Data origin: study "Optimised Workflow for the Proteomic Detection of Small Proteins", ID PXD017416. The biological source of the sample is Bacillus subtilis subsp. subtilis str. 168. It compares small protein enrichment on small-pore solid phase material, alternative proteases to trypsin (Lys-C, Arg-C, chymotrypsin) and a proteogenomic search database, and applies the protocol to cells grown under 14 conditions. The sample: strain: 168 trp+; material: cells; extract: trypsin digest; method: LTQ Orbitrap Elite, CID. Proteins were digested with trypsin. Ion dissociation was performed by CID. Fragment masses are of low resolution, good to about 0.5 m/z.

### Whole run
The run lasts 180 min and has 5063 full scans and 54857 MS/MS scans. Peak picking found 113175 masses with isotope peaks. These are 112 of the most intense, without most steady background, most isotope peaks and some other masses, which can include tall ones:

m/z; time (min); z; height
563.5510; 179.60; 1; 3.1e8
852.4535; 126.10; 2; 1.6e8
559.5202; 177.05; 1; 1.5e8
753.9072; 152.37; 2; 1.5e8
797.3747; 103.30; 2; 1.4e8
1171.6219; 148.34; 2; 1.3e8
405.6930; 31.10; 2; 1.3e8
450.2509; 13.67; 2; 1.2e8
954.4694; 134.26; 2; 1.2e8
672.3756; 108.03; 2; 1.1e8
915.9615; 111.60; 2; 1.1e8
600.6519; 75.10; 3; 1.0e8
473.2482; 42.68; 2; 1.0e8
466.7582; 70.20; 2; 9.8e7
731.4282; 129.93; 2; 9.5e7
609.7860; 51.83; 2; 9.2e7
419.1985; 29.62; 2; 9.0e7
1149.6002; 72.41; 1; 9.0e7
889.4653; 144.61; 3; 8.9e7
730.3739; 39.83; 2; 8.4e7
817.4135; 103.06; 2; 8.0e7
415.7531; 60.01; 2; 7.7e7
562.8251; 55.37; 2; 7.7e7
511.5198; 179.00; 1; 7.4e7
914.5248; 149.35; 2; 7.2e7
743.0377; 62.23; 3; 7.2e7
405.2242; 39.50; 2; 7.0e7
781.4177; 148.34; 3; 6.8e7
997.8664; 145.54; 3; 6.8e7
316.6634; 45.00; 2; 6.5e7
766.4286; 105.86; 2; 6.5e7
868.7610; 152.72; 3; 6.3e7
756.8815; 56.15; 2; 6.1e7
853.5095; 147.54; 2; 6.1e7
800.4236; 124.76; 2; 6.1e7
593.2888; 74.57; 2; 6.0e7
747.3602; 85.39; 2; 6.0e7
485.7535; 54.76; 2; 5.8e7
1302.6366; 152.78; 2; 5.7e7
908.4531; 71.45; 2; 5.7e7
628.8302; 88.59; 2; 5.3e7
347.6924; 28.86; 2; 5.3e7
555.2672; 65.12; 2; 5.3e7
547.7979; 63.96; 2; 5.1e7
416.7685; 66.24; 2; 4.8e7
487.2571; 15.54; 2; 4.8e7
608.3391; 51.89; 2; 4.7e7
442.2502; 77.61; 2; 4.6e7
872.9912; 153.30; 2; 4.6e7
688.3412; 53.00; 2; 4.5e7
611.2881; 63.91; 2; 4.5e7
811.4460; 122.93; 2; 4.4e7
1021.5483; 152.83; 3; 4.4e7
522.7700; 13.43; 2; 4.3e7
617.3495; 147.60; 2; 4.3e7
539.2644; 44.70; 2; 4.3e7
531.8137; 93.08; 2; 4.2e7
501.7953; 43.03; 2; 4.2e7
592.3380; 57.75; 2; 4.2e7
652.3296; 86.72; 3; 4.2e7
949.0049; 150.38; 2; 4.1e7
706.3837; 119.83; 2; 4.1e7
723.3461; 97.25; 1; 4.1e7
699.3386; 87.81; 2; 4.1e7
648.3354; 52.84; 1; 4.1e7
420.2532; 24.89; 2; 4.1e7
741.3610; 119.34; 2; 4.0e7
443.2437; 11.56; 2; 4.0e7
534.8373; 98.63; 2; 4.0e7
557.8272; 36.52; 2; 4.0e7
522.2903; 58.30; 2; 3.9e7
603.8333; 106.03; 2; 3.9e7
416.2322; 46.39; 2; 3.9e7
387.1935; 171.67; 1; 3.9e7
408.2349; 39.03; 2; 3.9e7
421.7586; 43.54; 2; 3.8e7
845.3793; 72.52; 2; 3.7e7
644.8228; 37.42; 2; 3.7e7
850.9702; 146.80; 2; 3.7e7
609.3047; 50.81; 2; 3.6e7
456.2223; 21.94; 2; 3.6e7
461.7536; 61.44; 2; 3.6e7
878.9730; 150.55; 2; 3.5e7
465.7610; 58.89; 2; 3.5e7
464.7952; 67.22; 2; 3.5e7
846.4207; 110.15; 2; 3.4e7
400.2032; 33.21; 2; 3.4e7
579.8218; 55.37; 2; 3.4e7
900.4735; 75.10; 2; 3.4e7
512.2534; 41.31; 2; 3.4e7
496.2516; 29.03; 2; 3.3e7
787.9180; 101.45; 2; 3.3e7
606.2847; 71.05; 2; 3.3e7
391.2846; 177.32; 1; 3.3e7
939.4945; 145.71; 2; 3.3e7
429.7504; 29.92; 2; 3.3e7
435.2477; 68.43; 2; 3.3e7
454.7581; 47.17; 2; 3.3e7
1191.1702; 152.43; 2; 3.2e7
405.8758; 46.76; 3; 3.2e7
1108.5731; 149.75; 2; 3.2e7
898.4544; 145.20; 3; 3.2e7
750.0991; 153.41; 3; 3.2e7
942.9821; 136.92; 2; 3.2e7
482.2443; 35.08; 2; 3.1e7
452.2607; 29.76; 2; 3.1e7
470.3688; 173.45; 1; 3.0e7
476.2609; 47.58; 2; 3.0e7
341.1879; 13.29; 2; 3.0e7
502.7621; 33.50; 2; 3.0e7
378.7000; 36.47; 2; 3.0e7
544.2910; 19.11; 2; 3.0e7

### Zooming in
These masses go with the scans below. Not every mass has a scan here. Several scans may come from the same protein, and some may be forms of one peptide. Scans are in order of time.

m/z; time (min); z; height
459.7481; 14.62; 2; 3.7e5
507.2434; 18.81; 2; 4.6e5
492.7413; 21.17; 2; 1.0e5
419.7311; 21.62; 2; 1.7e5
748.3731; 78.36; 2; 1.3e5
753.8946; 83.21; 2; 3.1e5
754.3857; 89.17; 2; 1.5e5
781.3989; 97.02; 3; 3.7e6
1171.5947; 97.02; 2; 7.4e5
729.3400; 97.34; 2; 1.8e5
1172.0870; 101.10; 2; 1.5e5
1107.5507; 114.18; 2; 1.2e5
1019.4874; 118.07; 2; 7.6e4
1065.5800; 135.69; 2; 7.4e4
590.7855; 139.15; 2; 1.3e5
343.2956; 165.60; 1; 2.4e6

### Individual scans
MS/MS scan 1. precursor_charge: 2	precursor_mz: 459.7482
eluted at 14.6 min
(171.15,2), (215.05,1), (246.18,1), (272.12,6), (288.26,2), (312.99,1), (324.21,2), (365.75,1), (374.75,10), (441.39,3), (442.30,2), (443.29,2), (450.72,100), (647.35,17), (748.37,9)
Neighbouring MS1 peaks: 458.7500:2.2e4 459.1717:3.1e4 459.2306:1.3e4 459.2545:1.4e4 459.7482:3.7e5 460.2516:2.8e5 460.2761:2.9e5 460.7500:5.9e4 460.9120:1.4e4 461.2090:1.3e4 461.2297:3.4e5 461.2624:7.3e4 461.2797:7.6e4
Peak annotations: {"647.35": "y6", "748.37": "y7", "374.75": "y7^2", "171.15": "b2", "272.12": "b3", "450.72": "parent-H2O^2"}
Proposed peptide: GLTPQTSSK
Est. probability: 0.70
Next best: anything else 0.30
From: Quinol oxidase subunit 3 (qoxC, P34958), if the peptide is right

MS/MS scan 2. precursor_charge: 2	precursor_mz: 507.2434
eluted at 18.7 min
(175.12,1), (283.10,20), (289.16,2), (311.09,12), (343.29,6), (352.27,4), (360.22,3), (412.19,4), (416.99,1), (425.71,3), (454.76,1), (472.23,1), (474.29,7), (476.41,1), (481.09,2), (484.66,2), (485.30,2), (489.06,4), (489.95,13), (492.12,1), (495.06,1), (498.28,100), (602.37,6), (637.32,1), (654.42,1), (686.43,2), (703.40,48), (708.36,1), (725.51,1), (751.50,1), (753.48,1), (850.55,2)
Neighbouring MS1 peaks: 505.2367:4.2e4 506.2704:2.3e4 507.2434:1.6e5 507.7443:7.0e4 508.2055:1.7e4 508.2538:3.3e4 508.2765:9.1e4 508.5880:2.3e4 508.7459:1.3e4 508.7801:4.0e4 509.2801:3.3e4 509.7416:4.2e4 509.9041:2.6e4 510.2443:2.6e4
Peak annotations: {"175.12": "y1", "289.16": "y2", "360.22": "y3", "474.29": "y4", "602.37": "y5", "703.40": "y6", "352.27": "y6^2", "850.55": "y7", "425.71": "y7^2", "311.09": "b2", "412.19": "b3", "283.10": "a2", "498.28": "parent-H2O^2"}
Proposed peptide: YFTQNANR
Est. probability: 0.99
From: Chemotaxis protein methyltransferase (cheR, P31105)

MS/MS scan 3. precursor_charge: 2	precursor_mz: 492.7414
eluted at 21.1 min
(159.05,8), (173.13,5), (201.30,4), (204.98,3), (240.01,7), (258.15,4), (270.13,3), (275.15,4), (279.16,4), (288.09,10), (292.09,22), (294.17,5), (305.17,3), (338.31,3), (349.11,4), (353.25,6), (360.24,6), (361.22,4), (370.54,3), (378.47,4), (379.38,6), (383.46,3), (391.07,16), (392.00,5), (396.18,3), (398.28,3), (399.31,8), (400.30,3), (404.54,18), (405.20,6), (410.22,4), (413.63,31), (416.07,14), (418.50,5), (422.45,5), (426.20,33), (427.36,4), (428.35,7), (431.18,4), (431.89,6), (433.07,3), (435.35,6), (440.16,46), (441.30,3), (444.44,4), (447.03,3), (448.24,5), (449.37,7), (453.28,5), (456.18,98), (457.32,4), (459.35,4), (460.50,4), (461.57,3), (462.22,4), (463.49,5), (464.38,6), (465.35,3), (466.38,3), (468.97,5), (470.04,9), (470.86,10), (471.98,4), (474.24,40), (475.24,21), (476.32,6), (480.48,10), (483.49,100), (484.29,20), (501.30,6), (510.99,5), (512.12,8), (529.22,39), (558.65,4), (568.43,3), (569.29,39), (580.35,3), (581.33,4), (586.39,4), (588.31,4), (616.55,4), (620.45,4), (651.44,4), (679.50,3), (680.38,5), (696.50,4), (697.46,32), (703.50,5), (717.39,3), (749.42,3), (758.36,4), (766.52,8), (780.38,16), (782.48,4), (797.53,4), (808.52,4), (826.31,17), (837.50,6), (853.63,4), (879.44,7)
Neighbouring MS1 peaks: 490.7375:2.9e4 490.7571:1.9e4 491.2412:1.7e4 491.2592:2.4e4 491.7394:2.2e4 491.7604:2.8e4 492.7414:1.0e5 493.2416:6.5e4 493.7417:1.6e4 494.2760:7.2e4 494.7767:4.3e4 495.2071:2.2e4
Peak annotations: {"456.18": "y4", "569.29": "y5", "697.46": "y6", "826.31": "y7", "413.63": "y7^2", "159.05": "b2", "288.09": "b3", "416.07": "b4", "529.22": "b5", "780.38": "b7", "270.13": "b3-H2O", "512.12": "b5-NH3", "440.16": "b8^2 or y8-H2O^2", "483.49": "parent-H2O^2", "457.32": "y4 M+1"}
Proposed peptide: SAEQLGH[Carbamidomethyl]VS
Est. probability: 0.90
From: Lichenan-specific phosphotransferase enzyme IIB component (licB, P46318)

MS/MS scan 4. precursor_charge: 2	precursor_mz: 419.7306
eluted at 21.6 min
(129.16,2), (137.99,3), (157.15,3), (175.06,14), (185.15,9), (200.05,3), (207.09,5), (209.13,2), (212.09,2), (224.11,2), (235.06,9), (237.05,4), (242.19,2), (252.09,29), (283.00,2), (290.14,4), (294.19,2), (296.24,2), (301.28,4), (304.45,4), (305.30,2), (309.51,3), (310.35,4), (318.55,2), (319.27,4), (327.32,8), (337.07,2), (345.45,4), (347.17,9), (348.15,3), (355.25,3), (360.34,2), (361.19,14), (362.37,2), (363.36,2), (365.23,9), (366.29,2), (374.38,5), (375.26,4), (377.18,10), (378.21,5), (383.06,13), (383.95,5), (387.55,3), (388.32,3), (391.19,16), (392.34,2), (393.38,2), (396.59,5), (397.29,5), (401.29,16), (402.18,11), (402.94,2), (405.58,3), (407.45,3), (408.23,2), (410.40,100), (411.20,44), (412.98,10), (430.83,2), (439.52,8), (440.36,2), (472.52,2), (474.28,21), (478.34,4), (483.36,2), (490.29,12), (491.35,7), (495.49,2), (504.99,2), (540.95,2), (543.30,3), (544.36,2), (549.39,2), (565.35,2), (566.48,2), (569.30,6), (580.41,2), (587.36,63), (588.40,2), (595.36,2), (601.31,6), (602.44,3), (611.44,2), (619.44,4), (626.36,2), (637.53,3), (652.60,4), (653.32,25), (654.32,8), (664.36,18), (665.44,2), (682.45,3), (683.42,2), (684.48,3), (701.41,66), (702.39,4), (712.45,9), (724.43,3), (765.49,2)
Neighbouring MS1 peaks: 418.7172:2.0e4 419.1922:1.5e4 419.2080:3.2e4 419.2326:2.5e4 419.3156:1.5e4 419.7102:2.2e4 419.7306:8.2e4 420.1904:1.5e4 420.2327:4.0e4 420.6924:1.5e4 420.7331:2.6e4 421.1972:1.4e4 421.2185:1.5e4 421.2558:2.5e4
Peak annotations: {"175.06": "y1", "290.14": "y2", "361.19": "y3", "474.28": "y4", "587.36": "y5", "701.41": "y6", "252.09": "b2", "365.23": "b3", "478.34": "b4", "549.39": "b5", "664.36": "b6", "157.15": "y1-H2O", "235.06": "b2-NH3", "347.17": "b3-H2O", "224.11": "a2", "410.40": "parent-H2O^2", "362.37": "y3 M+1", "366.29": "b3 M+1", "588.40": "y5 M+1", "665.44": "b6 M+1", "702.39": "y6 M+1"}
Proposed peptide: HNLLADR
Est. probability: 0.99
From: Chemotaxis protein methyltransferase (cheR, P31105)

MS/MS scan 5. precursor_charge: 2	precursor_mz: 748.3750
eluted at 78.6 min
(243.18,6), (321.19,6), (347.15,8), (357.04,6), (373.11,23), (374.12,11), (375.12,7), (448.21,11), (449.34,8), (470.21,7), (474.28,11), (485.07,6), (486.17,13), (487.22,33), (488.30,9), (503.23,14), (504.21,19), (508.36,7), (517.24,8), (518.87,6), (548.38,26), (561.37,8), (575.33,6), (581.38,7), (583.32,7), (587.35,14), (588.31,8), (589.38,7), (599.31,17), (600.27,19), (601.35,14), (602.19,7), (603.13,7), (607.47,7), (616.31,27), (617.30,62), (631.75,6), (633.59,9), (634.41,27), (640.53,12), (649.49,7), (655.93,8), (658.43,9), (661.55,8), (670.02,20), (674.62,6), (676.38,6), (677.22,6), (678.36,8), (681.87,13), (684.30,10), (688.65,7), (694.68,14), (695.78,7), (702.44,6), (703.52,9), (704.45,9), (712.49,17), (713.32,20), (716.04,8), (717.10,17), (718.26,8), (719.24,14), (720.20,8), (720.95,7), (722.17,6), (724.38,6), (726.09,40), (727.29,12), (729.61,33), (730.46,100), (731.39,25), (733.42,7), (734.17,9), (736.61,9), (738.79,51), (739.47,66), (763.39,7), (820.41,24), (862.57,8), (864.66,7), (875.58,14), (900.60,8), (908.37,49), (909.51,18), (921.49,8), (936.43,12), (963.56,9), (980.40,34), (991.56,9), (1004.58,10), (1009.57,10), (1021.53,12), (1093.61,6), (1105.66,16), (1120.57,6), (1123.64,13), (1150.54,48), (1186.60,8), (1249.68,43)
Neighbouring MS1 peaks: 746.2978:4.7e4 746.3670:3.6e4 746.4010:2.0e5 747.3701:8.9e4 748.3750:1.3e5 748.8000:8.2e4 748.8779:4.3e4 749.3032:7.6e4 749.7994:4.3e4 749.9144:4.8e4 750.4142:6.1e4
Peak annotations: {"487.22": "y4", "634.41": "y5", "875.58": "y7", "1004.58": "y8", "1105.66": "y9", "1249.68": "y11", "862.57": "b8", "1009.57": "b9", "1123.64": "b10", "470.21": "y4-NH3", "617.30": "y5-NH3", "474.28": "b5-H2O", "991.56": "b9-H2O", "373.11": "y3 or b4-H2O", "616.31": "y5-H2O or y11-H2O^2", "739.47": "parent-H2O^2", "488.30": "y4 M+1"}
Proposed peptide: FVGSTEQIFNPEK
Est. probability: 0.99
From: Chemotaxis protein methyltransferase (cheR, P31105)

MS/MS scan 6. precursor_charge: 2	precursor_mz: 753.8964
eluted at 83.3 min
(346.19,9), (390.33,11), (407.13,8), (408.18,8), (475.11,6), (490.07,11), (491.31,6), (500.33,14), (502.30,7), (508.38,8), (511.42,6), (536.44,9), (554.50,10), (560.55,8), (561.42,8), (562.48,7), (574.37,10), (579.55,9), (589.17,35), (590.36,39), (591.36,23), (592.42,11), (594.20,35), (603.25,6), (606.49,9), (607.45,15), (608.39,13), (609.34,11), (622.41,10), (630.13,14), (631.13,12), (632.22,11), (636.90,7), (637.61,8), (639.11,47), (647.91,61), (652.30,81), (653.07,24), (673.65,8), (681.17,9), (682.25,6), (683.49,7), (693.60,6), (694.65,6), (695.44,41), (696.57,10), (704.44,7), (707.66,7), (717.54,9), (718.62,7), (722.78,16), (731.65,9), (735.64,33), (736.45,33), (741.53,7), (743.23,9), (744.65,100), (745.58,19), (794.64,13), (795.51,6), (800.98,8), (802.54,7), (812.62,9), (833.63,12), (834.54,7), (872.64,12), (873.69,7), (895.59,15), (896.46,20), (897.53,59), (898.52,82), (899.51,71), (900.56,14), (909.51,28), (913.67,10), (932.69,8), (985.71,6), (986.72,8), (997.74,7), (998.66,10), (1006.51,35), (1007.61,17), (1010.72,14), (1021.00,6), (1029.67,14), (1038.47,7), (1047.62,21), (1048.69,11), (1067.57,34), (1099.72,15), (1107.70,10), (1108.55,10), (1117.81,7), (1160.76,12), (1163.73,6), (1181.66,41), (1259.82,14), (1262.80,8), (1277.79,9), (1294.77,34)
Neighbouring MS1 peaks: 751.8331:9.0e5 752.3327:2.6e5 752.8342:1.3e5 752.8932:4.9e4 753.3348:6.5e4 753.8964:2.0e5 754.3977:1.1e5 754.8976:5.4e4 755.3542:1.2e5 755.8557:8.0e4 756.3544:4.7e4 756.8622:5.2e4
Peak annotations: {"390.33": "y3", "594.20": "y5", "695.44": "y6", "909.51": "y8", "1067.57": "y10", "1181.66": "y11", "1294.77": "y12", "647.91": "y12^2", "812.62": "b8", "913.67": "b9", "1117.81": "b11", "1163.73": "y11-H2O", "895.59": "b9-H2O", "896.46": "b9-NH3", "1099.72": "b11-H2O", "744.65": "parent-H2O^2", "696.57": "y6 M+1"}
Proposed peptide: IVINGTDVTGFNEK
Est. probability: 0.99
From: ABC transporter ATP-binding protein YtrE (ytrE, O34392)

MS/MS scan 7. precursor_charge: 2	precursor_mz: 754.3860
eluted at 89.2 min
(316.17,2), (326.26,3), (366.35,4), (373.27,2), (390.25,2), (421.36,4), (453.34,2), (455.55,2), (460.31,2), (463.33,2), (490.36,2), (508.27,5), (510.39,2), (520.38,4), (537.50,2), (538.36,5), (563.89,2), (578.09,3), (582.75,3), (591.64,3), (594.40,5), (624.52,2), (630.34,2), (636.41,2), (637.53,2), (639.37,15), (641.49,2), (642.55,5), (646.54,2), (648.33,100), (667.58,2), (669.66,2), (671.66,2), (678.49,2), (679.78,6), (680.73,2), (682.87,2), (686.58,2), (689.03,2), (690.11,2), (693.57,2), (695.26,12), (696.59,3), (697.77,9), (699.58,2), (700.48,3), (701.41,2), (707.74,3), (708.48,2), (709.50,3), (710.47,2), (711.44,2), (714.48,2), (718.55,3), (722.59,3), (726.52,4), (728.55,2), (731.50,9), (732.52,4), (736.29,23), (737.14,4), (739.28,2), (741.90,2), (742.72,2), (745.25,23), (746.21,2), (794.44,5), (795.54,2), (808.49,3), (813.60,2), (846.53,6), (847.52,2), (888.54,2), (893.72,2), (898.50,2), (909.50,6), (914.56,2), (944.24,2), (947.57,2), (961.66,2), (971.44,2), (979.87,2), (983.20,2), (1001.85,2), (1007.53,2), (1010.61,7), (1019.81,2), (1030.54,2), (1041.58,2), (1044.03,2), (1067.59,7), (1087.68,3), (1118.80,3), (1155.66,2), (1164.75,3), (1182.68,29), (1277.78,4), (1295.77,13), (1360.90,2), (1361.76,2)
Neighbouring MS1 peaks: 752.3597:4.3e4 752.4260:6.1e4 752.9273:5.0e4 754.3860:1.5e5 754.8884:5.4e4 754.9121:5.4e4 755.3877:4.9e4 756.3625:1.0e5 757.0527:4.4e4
Against scan 6, this peptide measures about 0.98 Da heavier. Shared peaks include scan 6's y3, y5, y6, y8, y10 and y12^2.
Peak annotations: {"390.25": "y3", "537.50": "y4", "594.40": "y5", "695.26": "y6", "794.44": "y7", "909.50": "y8", "1010.61": "y9", "1067.59": "y10", "1182.68": "y11", "1295.77": "y12", "648.33": "y12^2", "697.77": "y13^2", "326.26": "b3", "714.48": "b7", "914.56": "b9", "1118.80": "b11", "520.38": "y4-NH3", "1277.78": "y12-H2O", "639.37": "y12-H2O^2", "745.25": "parent-H2O^2"}
Proposed peptide: IVIN[Deamidated]GTDVTGFNEK
Est. probability: 0.99
From: ABC transporter ATP-binding protein YtrE (ytrE, O34392)

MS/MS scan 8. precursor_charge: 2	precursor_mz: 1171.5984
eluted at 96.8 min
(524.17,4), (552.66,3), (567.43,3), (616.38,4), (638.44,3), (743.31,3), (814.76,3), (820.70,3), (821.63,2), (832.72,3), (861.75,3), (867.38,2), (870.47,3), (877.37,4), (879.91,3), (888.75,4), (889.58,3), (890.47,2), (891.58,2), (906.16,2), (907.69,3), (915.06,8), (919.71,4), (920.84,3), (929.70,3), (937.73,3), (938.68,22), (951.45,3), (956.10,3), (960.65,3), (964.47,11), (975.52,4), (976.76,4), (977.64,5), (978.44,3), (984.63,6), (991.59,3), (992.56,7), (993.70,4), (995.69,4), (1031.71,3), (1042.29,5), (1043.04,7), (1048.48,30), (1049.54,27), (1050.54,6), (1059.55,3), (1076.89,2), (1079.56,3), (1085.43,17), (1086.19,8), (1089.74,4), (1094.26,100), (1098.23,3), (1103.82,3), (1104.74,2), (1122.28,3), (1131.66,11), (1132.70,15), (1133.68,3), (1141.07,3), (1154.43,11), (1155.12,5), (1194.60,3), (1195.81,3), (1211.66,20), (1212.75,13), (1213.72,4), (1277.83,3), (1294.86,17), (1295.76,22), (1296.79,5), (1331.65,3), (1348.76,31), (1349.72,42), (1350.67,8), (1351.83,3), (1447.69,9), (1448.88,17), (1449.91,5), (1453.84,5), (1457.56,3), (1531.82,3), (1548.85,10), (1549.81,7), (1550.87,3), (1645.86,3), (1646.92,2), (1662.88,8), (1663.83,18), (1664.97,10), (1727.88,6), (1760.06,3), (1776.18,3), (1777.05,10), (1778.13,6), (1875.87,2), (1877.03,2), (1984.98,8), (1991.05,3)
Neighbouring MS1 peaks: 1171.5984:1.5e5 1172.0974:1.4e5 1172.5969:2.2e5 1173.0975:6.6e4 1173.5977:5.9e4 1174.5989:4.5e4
Peak annotations: {"616.38": "y6", "890.47": "y8", "991.59": "y9", "1048.48": "y10", "1211.66": "y11", "1348.76": "y12", "1447.69": "y13", "1548.85": "y14", "1662.88": "y15", "995.69": "y18^2", "567.43": "b6", "1131.66": "b11", "1294.86": "b12", "1351.83": "b13", "1194.60": "y11-NH3", "1331.65": "y12-NH3", "1531.82": "y14-NH3", "1645.86": "y15-NH3", "977.64": "b10-NH3", "978.44": "b10-NH3 M+1", "1212.75": "y11 M+1", "1549.81": "y14 M+1", "1646.92": "y15-NH3 M+1"}
Proposed peptide: GVPVDVINTVHYGTC[Carbamidomethyl]NGAEVLK
Est. probability: 0.99
From: Lichenan-specific phosphotransferase enzyme IIB component (licB, P46318)

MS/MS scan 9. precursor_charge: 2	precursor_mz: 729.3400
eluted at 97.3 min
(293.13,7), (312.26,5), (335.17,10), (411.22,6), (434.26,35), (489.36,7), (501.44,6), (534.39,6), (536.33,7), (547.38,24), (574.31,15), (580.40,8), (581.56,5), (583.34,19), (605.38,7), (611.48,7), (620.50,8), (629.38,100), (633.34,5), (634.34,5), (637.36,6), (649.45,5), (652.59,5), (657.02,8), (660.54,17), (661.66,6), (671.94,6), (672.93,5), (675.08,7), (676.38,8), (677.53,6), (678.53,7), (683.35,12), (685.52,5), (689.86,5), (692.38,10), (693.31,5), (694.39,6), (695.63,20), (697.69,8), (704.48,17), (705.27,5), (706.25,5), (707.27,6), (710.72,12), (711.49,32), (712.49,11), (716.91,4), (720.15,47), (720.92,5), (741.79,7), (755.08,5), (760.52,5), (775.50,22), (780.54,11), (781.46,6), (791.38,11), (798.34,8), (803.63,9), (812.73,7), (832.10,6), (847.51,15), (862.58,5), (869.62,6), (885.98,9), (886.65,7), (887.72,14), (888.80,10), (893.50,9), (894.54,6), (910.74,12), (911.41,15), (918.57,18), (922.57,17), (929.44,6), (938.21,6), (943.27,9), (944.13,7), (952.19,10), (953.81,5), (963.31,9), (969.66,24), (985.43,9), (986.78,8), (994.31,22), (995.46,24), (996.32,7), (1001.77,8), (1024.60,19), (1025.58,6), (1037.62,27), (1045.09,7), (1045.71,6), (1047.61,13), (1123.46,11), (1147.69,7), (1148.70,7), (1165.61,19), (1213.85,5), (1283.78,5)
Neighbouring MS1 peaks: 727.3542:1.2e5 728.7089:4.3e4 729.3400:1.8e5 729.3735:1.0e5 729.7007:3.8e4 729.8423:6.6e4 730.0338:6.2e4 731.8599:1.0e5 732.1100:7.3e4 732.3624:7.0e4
Peak annotations: {"335.17": "y2", "434.26": "y3", "547.38": "y4", "660.54": "y5", "775.50": "y6", "922.57": "y7", "1037.62": "y8", "1165.61": "y9", "583.34": "y9^2", "293.13": "b2", "536.33": "b4", "683.35": "b5", "798.34": "b6", "911.41": "b7", "1024.60": "b8", "1123.46": "b9", "1283.78": "b10", "1147.69": "y9-H2O", "893.50": "b7-H2O", "720.15": "parent-H2O^2", "661.66": "y5 M+1", "1025.58": "b8 M+1"}
Proposed peptide: YEQDFDLIVC[Carbamidomethyl]R
Est. probability: 0.99
From: Chemotaxis protein methyltransferase (cheR, P31105)

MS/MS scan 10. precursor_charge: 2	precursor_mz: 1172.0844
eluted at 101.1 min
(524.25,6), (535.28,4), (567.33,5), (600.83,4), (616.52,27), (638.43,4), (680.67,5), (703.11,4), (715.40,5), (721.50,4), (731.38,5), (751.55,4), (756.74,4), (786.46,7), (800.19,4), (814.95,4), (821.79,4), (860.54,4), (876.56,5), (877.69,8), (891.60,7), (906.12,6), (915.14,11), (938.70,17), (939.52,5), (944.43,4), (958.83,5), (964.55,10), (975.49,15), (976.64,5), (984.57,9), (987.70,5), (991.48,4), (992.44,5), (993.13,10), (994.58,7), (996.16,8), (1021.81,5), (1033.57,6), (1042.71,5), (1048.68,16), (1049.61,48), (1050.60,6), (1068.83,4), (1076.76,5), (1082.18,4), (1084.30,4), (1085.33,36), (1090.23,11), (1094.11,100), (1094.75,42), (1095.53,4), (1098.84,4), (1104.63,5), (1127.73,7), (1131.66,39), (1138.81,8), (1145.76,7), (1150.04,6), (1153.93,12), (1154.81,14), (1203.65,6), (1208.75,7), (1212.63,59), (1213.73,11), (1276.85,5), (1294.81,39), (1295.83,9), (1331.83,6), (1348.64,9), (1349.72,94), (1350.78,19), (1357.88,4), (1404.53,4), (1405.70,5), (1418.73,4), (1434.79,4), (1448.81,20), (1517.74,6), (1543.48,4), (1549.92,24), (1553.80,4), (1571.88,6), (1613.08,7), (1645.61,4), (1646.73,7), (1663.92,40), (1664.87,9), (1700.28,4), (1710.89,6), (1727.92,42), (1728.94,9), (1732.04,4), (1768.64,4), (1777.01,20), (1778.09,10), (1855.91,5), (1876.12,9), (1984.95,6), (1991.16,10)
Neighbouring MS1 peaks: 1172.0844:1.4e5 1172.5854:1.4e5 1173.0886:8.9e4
Relative to scan 8, this peptide measures about 0.97 Da heavier. Shared peaks include scan 8's b6, b11, b12, y6 and y18^2.
Peak annotations: {"616.52": "y6", "731.38": "y7", "891.60": "y8", "1049.61": "y10", "1212.63": "y11", "1349.72": "y12", "1448.81": "y13", "1549.92": "y14", "1663.92": "y15", "1777.01": "y16", "1876.12": "y17", "938.70": "y17^2", "1991.16": "y18", "996.16": "y18^2", "1094.11": "y20^2", "567.33": "b6", "994.58": "b10", "1131.66": "b11", "1294.81": "b12", "1727.92": "b16", "1855.91": "b18", "1984.95": "b19", "993.13": "b19^2", "975.49": "y9-NH3", "1085.33": "y20-H2O^2", "877.69": "b9-H2O", "1276.85": "b12-H2O", "1434.79": "b14-H2O", "1710.89": "b16-NH3", "1090.23": "b21-H2O^2", "1050.60": "y10 M+1", "1213.73": "y11 M+1", "1295.83": "b12 M+1", "1350.78": "y12 M+1", "1664.87": "y15 M+1", "1728.94": "b16 M+1", "1778.09": "y16 M+1"}
Proposed peptide: GVPVDVINTVHYGTC[Carbamidomethyl]N[Deamidated]GAEVLK
Est. probability: 0.99
From: Lichenan-specific phosphotransferase enzyme IIB component (licB, P46318)

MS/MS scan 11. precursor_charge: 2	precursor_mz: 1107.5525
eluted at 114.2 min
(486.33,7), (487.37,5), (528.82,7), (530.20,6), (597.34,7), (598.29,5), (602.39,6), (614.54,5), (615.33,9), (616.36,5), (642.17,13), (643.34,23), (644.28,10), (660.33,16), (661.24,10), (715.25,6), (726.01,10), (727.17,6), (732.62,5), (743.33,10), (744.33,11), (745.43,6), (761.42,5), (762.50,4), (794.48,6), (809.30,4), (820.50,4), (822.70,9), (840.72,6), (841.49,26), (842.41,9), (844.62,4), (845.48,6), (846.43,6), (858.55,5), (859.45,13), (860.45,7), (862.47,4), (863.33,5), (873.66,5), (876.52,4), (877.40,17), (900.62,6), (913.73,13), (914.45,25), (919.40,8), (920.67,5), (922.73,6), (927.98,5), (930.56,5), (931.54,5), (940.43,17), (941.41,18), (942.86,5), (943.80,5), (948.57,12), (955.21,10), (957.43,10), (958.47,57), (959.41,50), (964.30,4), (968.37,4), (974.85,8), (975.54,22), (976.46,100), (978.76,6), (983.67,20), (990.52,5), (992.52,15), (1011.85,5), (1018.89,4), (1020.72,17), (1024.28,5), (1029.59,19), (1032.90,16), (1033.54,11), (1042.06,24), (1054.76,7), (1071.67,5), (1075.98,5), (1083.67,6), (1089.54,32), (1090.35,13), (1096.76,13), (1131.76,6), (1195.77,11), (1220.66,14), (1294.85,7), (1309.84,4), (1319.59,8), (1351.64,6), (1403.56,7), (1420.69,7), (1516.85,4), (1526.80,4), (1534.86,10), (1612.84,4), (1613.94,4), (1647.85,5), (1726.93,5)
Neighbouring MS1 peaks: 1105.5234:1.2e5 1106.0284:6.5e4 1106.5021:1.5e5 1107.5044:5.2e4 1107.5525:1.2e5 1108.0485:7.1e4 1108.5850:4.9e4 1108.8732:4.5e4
Against scan 8, this peptide measures about 128.09 Da lighter. The peaks in common include scan 8's b11, b12 and b13. Shifted by that mass: scan 8's y9 to 863.33 (y8 here), y12 to 1220.66 (y11 here), y13 to 1319.59 (y12 here), y14 to 1420.69 (y13 here), y15 to 1534.86 (y14 here).
Peak annotations: {"602.39": "y6", "863.33": "y8", "1220.66": "y11", "1319.59": "y12", "660.33": "y12^2", "1420.69": "y13", "1534.86": "y14", "1647.85": "y15", "1029.59": "y19^2", "794.48": "b8", "1131.76": "b11", "1294.85": "b12", "1351.64": "b13", "1612.84": "b15", "1726.93": "b16", "992.52": "b19^2", "1042.06": "b20^2", "744.33": "y7-H2O", "845.48": "y8-H2O", "846.43": "y8-NH3", "1403.56": "y13-NH3", "1020.72": "y19-H2O^2", "877.40": "b9-H2O", "976.46": "b10-H2O", "1613.94": "b15 M+1"}
Proposed peptide: GVPVDVINTVHYGTC[Carbamidomethyl]NGAEVL
Est. probability: 0.99
From: Lichenan-specific phosphotransferase enzyme IIB component (licB, P46318)

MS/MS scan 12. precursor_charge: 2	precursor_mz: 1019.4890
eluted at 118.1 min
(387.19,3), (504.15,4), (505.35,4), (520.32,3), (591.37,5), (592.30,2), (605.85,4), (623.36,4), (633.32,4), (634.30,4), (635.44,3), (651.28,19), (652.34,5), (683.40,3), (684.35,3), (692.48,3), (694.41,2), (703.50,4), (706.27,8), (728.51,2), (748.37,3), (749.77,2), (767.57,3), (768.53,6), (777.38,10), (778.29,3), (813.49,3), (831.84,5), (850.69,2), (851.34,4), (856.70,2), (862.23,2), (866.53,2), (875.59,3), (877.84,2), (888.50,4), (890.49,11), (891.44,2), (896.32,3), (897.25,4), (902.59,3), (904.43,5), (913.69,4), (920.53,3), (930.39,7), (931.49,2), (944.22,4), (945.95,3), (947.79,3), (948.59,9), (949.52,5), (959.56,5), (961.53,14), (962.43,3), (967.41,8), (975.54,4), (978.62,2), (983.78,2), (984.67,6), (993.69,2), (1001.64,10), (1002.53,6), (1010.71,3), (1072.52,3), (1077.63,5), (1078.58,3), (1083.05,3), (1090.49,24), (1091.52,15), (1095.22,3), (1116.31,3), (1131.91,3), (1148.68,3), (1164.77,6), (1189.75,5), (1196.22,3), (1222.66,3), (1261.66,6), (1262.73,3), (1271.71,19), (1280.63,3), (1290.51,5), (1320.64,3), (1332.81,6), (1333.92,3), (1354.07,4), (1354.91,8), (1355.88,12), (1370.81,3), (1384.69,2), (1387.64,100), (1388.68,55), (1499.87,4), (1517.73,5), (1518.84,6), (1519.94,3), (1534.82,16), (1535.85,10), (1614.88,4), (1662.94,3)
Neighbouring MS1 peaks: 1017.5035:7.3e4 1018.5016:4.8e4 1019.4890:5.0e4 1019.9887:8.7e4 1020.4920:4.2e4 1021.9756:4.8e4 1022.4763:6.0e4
Peak annotations: {"520.32": "y4", "591.37": "y5", "706.27": "y6", "777.38": "y7", "890.49": "y8", "961.53": "y9", "1090.49": "y10", "1189.75": "y11", "1387.64": "y13", "1534.82": "y14", "1662.94": "y15", "651.28": "b5", "748.37": "b6", "948.59": "b8", "1077.63": "b9", "1148.68": "b10", "1261.66": "b11", "1332.81": "b12", "1518.84": "b14", "1072.52": "y10-H2O", "1517.73": "y14-NH3", "633.32": "b5-H2O", "623.36": "a5", "920.53": "a8", "592.30": "y5 M+1", "652.34": "b5 M+1", "778.29": "y7 M+1", "891.44": "y8 M+1", "949.52": "b8 M+1", "962.43": "y9 M+1", "1078.58": "b9 M+1", "1091.52": "y10 M+1", "1262.73": "b11 M+1", "1333.92": "b12 M+1", "1388.68": "y13 M+1", "1519.94": "b14 M+1", "1535.85": "y14 M+1"}
Proposed peptide: FVEQFPTVEALADADEEK
Est. probability: 0.99
From: Adenine DNA glycosylase (mutY, O31584)

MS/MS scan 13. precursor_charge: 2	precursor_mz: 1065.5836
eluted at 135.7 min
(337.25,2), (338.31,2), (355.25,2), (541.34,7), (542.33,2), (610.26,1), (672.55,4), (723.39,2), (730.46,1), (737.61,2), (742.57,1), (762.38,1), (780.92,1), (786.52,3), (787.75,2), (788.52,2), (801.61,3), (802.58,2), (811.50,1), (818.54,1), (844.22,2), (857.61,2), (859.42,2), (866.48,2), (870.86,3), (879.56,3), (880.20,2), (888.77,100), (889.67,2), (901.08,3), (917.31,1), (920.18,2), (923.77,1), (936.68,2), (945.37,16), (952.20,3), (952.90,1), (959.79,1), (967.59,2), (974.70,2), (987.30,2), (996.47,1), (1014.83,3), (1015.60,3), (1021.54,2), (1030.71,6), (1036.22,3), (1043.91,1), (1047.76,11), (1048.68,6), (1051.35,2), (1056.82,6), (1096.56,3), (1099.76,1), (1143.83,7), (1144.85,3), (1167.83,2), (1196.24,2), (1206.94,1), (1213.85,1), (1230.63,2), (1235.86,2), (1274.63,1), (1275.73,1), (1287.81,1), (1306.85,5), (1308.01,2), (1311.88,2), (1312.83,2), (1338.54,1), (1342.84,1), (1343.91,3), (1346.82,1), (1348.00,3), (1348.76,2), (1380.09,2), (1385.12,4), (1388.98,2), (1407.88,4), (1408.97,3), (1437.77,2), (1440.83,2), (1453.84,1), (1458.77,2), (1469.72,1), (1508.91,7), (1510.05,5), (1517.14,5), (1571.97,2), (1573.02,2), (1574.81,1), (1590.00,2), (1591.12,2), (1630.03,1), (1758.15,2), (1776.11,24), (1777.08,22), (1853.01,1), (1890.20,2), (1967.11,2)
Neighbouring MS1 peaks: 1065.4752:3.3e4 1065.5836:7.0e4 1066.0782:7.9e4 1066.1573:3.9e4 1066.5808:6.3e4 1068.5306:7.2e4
Peak annotations: {"672.55": "y6", "801.61": "y7", "1014.83": "y9", "1143.83": "y10", "1306.85": "y11", "1407.88": "y12", "1508.91": "y13", "1776.11": "y16", "888.77": "y16^2", "945.37": "y17^2", "355.25": "b3", "879.56": "y16-H2O^2", "1571.97": "b14-H2O", "1967.11": "b18-NH3", "1056.82": "parent-H2O^2", "802.58": "y7 M+1", "1144.85": "y10 M+1", "1308.01": "y11 M+1", "1408.97": "y12 M+1", "1510.05": "y13 M+1", "1573.02": "b14-H2O M+1", "1777.08": "y16 M+1"}
Proposed peptide: QLIPGLTTYENVEMPLALK
Est. probability: 0.99
From: ABC transporter ATP-binding protein YtrE (ytrE, O34392)

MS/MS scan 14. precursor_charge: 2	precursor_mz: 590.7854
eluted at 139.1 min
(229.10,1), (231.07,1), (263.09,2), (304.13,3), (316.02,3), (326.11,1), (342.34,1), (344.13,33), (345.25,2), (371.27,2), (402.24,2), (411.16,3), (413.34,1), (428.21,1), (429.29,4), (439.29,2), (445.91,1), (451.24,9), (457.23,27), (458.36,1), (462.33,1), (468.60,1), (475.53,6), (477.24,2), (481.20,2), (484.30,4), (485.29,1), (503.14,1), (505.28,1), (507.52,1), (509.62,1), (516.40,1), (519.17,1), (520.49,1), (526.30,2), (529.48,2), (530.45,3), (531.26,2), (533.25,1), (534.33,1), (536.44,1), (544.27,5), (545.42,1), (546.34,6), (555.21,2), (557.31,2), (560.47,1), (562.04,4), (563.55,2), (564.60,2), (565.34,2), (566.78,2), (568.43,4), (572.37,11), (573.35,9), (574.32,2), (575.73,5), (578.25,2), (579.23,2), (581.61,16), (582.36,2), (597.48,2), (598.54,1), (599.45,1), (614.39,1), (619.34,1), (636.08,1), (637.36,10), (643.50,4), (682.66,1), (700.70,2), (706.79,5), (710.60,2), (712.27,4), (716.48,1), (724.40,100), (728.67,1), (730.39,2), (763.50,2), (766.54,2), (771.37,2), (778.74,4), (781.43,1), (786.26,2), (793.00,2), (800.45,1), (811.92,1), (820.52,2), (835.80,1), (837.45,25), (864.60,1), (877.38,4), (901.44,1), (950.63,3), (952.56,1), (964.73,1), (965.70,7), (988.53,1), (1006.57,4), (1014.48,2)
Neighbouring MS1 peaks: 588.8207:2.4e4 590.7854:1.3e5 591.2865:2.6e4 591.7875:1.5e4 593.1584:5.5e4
Peak annotations: {"304.13": "y2", "451.24": "y3", "637.36": "y4", "724.40": "y5", "837.45": "y6", "950.63": "y7", "344.13": "b3", "457.23": "b4", "544.27": "b5", "730.39": "b6", "877.38": "b7", "1006.57": "b8", "712.27": "b6-H2O", "429.29": "a4", "581.61": "parent-H2O^2", "458.36": "b4 M+1", "545.42": "b5 M+1"}
Proposed peptide: DDLISWFER
Est. probability: 0.99
From: Adenine DNA glycosylase (mutY, O31584)

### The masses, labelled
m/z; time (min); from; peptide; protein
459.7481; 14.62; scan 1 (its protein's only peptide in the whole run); GLTPQTSSK (uncertain); qoxC, if the peptide is right (rests on one peptide)
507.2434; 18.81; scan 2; YFTQNANR; cheR
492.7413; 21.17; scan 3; SAEQLGH[Carbamidomethyl]VS; licB
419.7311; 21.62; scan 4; HNLLADR; cheR
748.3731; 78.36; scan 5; FVGSTEQIFNPEK; cheR
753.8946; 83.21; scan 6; IVINGTDVTGFNEK; ytrE
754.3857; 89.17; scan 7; IVIN[Deamidated]GTDVTGFNEK; ytrE
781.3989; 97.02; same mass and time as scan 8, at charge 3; GVPVDVINTVHYGTC[Carbamidomethyl]NGAEVLK; licB
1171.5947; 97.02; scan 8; GVPVDVINTVHYGTC[Carbamidomethyl]NGAEVLK; licB
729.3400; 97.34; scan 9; YEQDFDLIVC[Carbamidomethyl]R; cheR
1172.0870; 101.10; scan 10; GVPVDVINTVHYGTC[Carbamidomethyl]N[Deamidated]GAEVLK; licB
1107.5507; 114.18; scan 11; GVPVDVINTVHYGTC[Carbamidomethyl]NGAEVL; licB
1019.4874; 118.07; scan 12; FVEQFPTVEALADADEEK; mutY
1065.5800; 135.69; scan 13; QLIPGLTTYENVEMPLALK; ytrE
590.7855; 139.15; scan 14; DDLISWFER; mutY
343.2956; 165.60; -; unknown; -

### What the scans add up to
- Scans 2, 4, 5 and 9: 4 peptides of Chemotaxis protein methyltransferase (cheR, P31105). These scans cover residues 160-167, 184-201 and 230-242 of its 256 residues.
- Scans 3, 8, 10 and 11: 3 peptides of Lichenan-specific phosphotransferase enzyme IIB component (licB, P46318). These scans cover residues 72-102 of its 102 residues.
- Scans 6, 7 and 13: 2 peptides of ABC transporter ATP-binding protein YtrE (ytrE, O34392). These scans cover residues 66-79 and 97-115 of its 231 residues.
- Scans 12 and 14: 2 peptides of Adenine DNA glycosylase (mutY, O31584). These scans cover residues 18-26 and 64-81 of its 369 residues.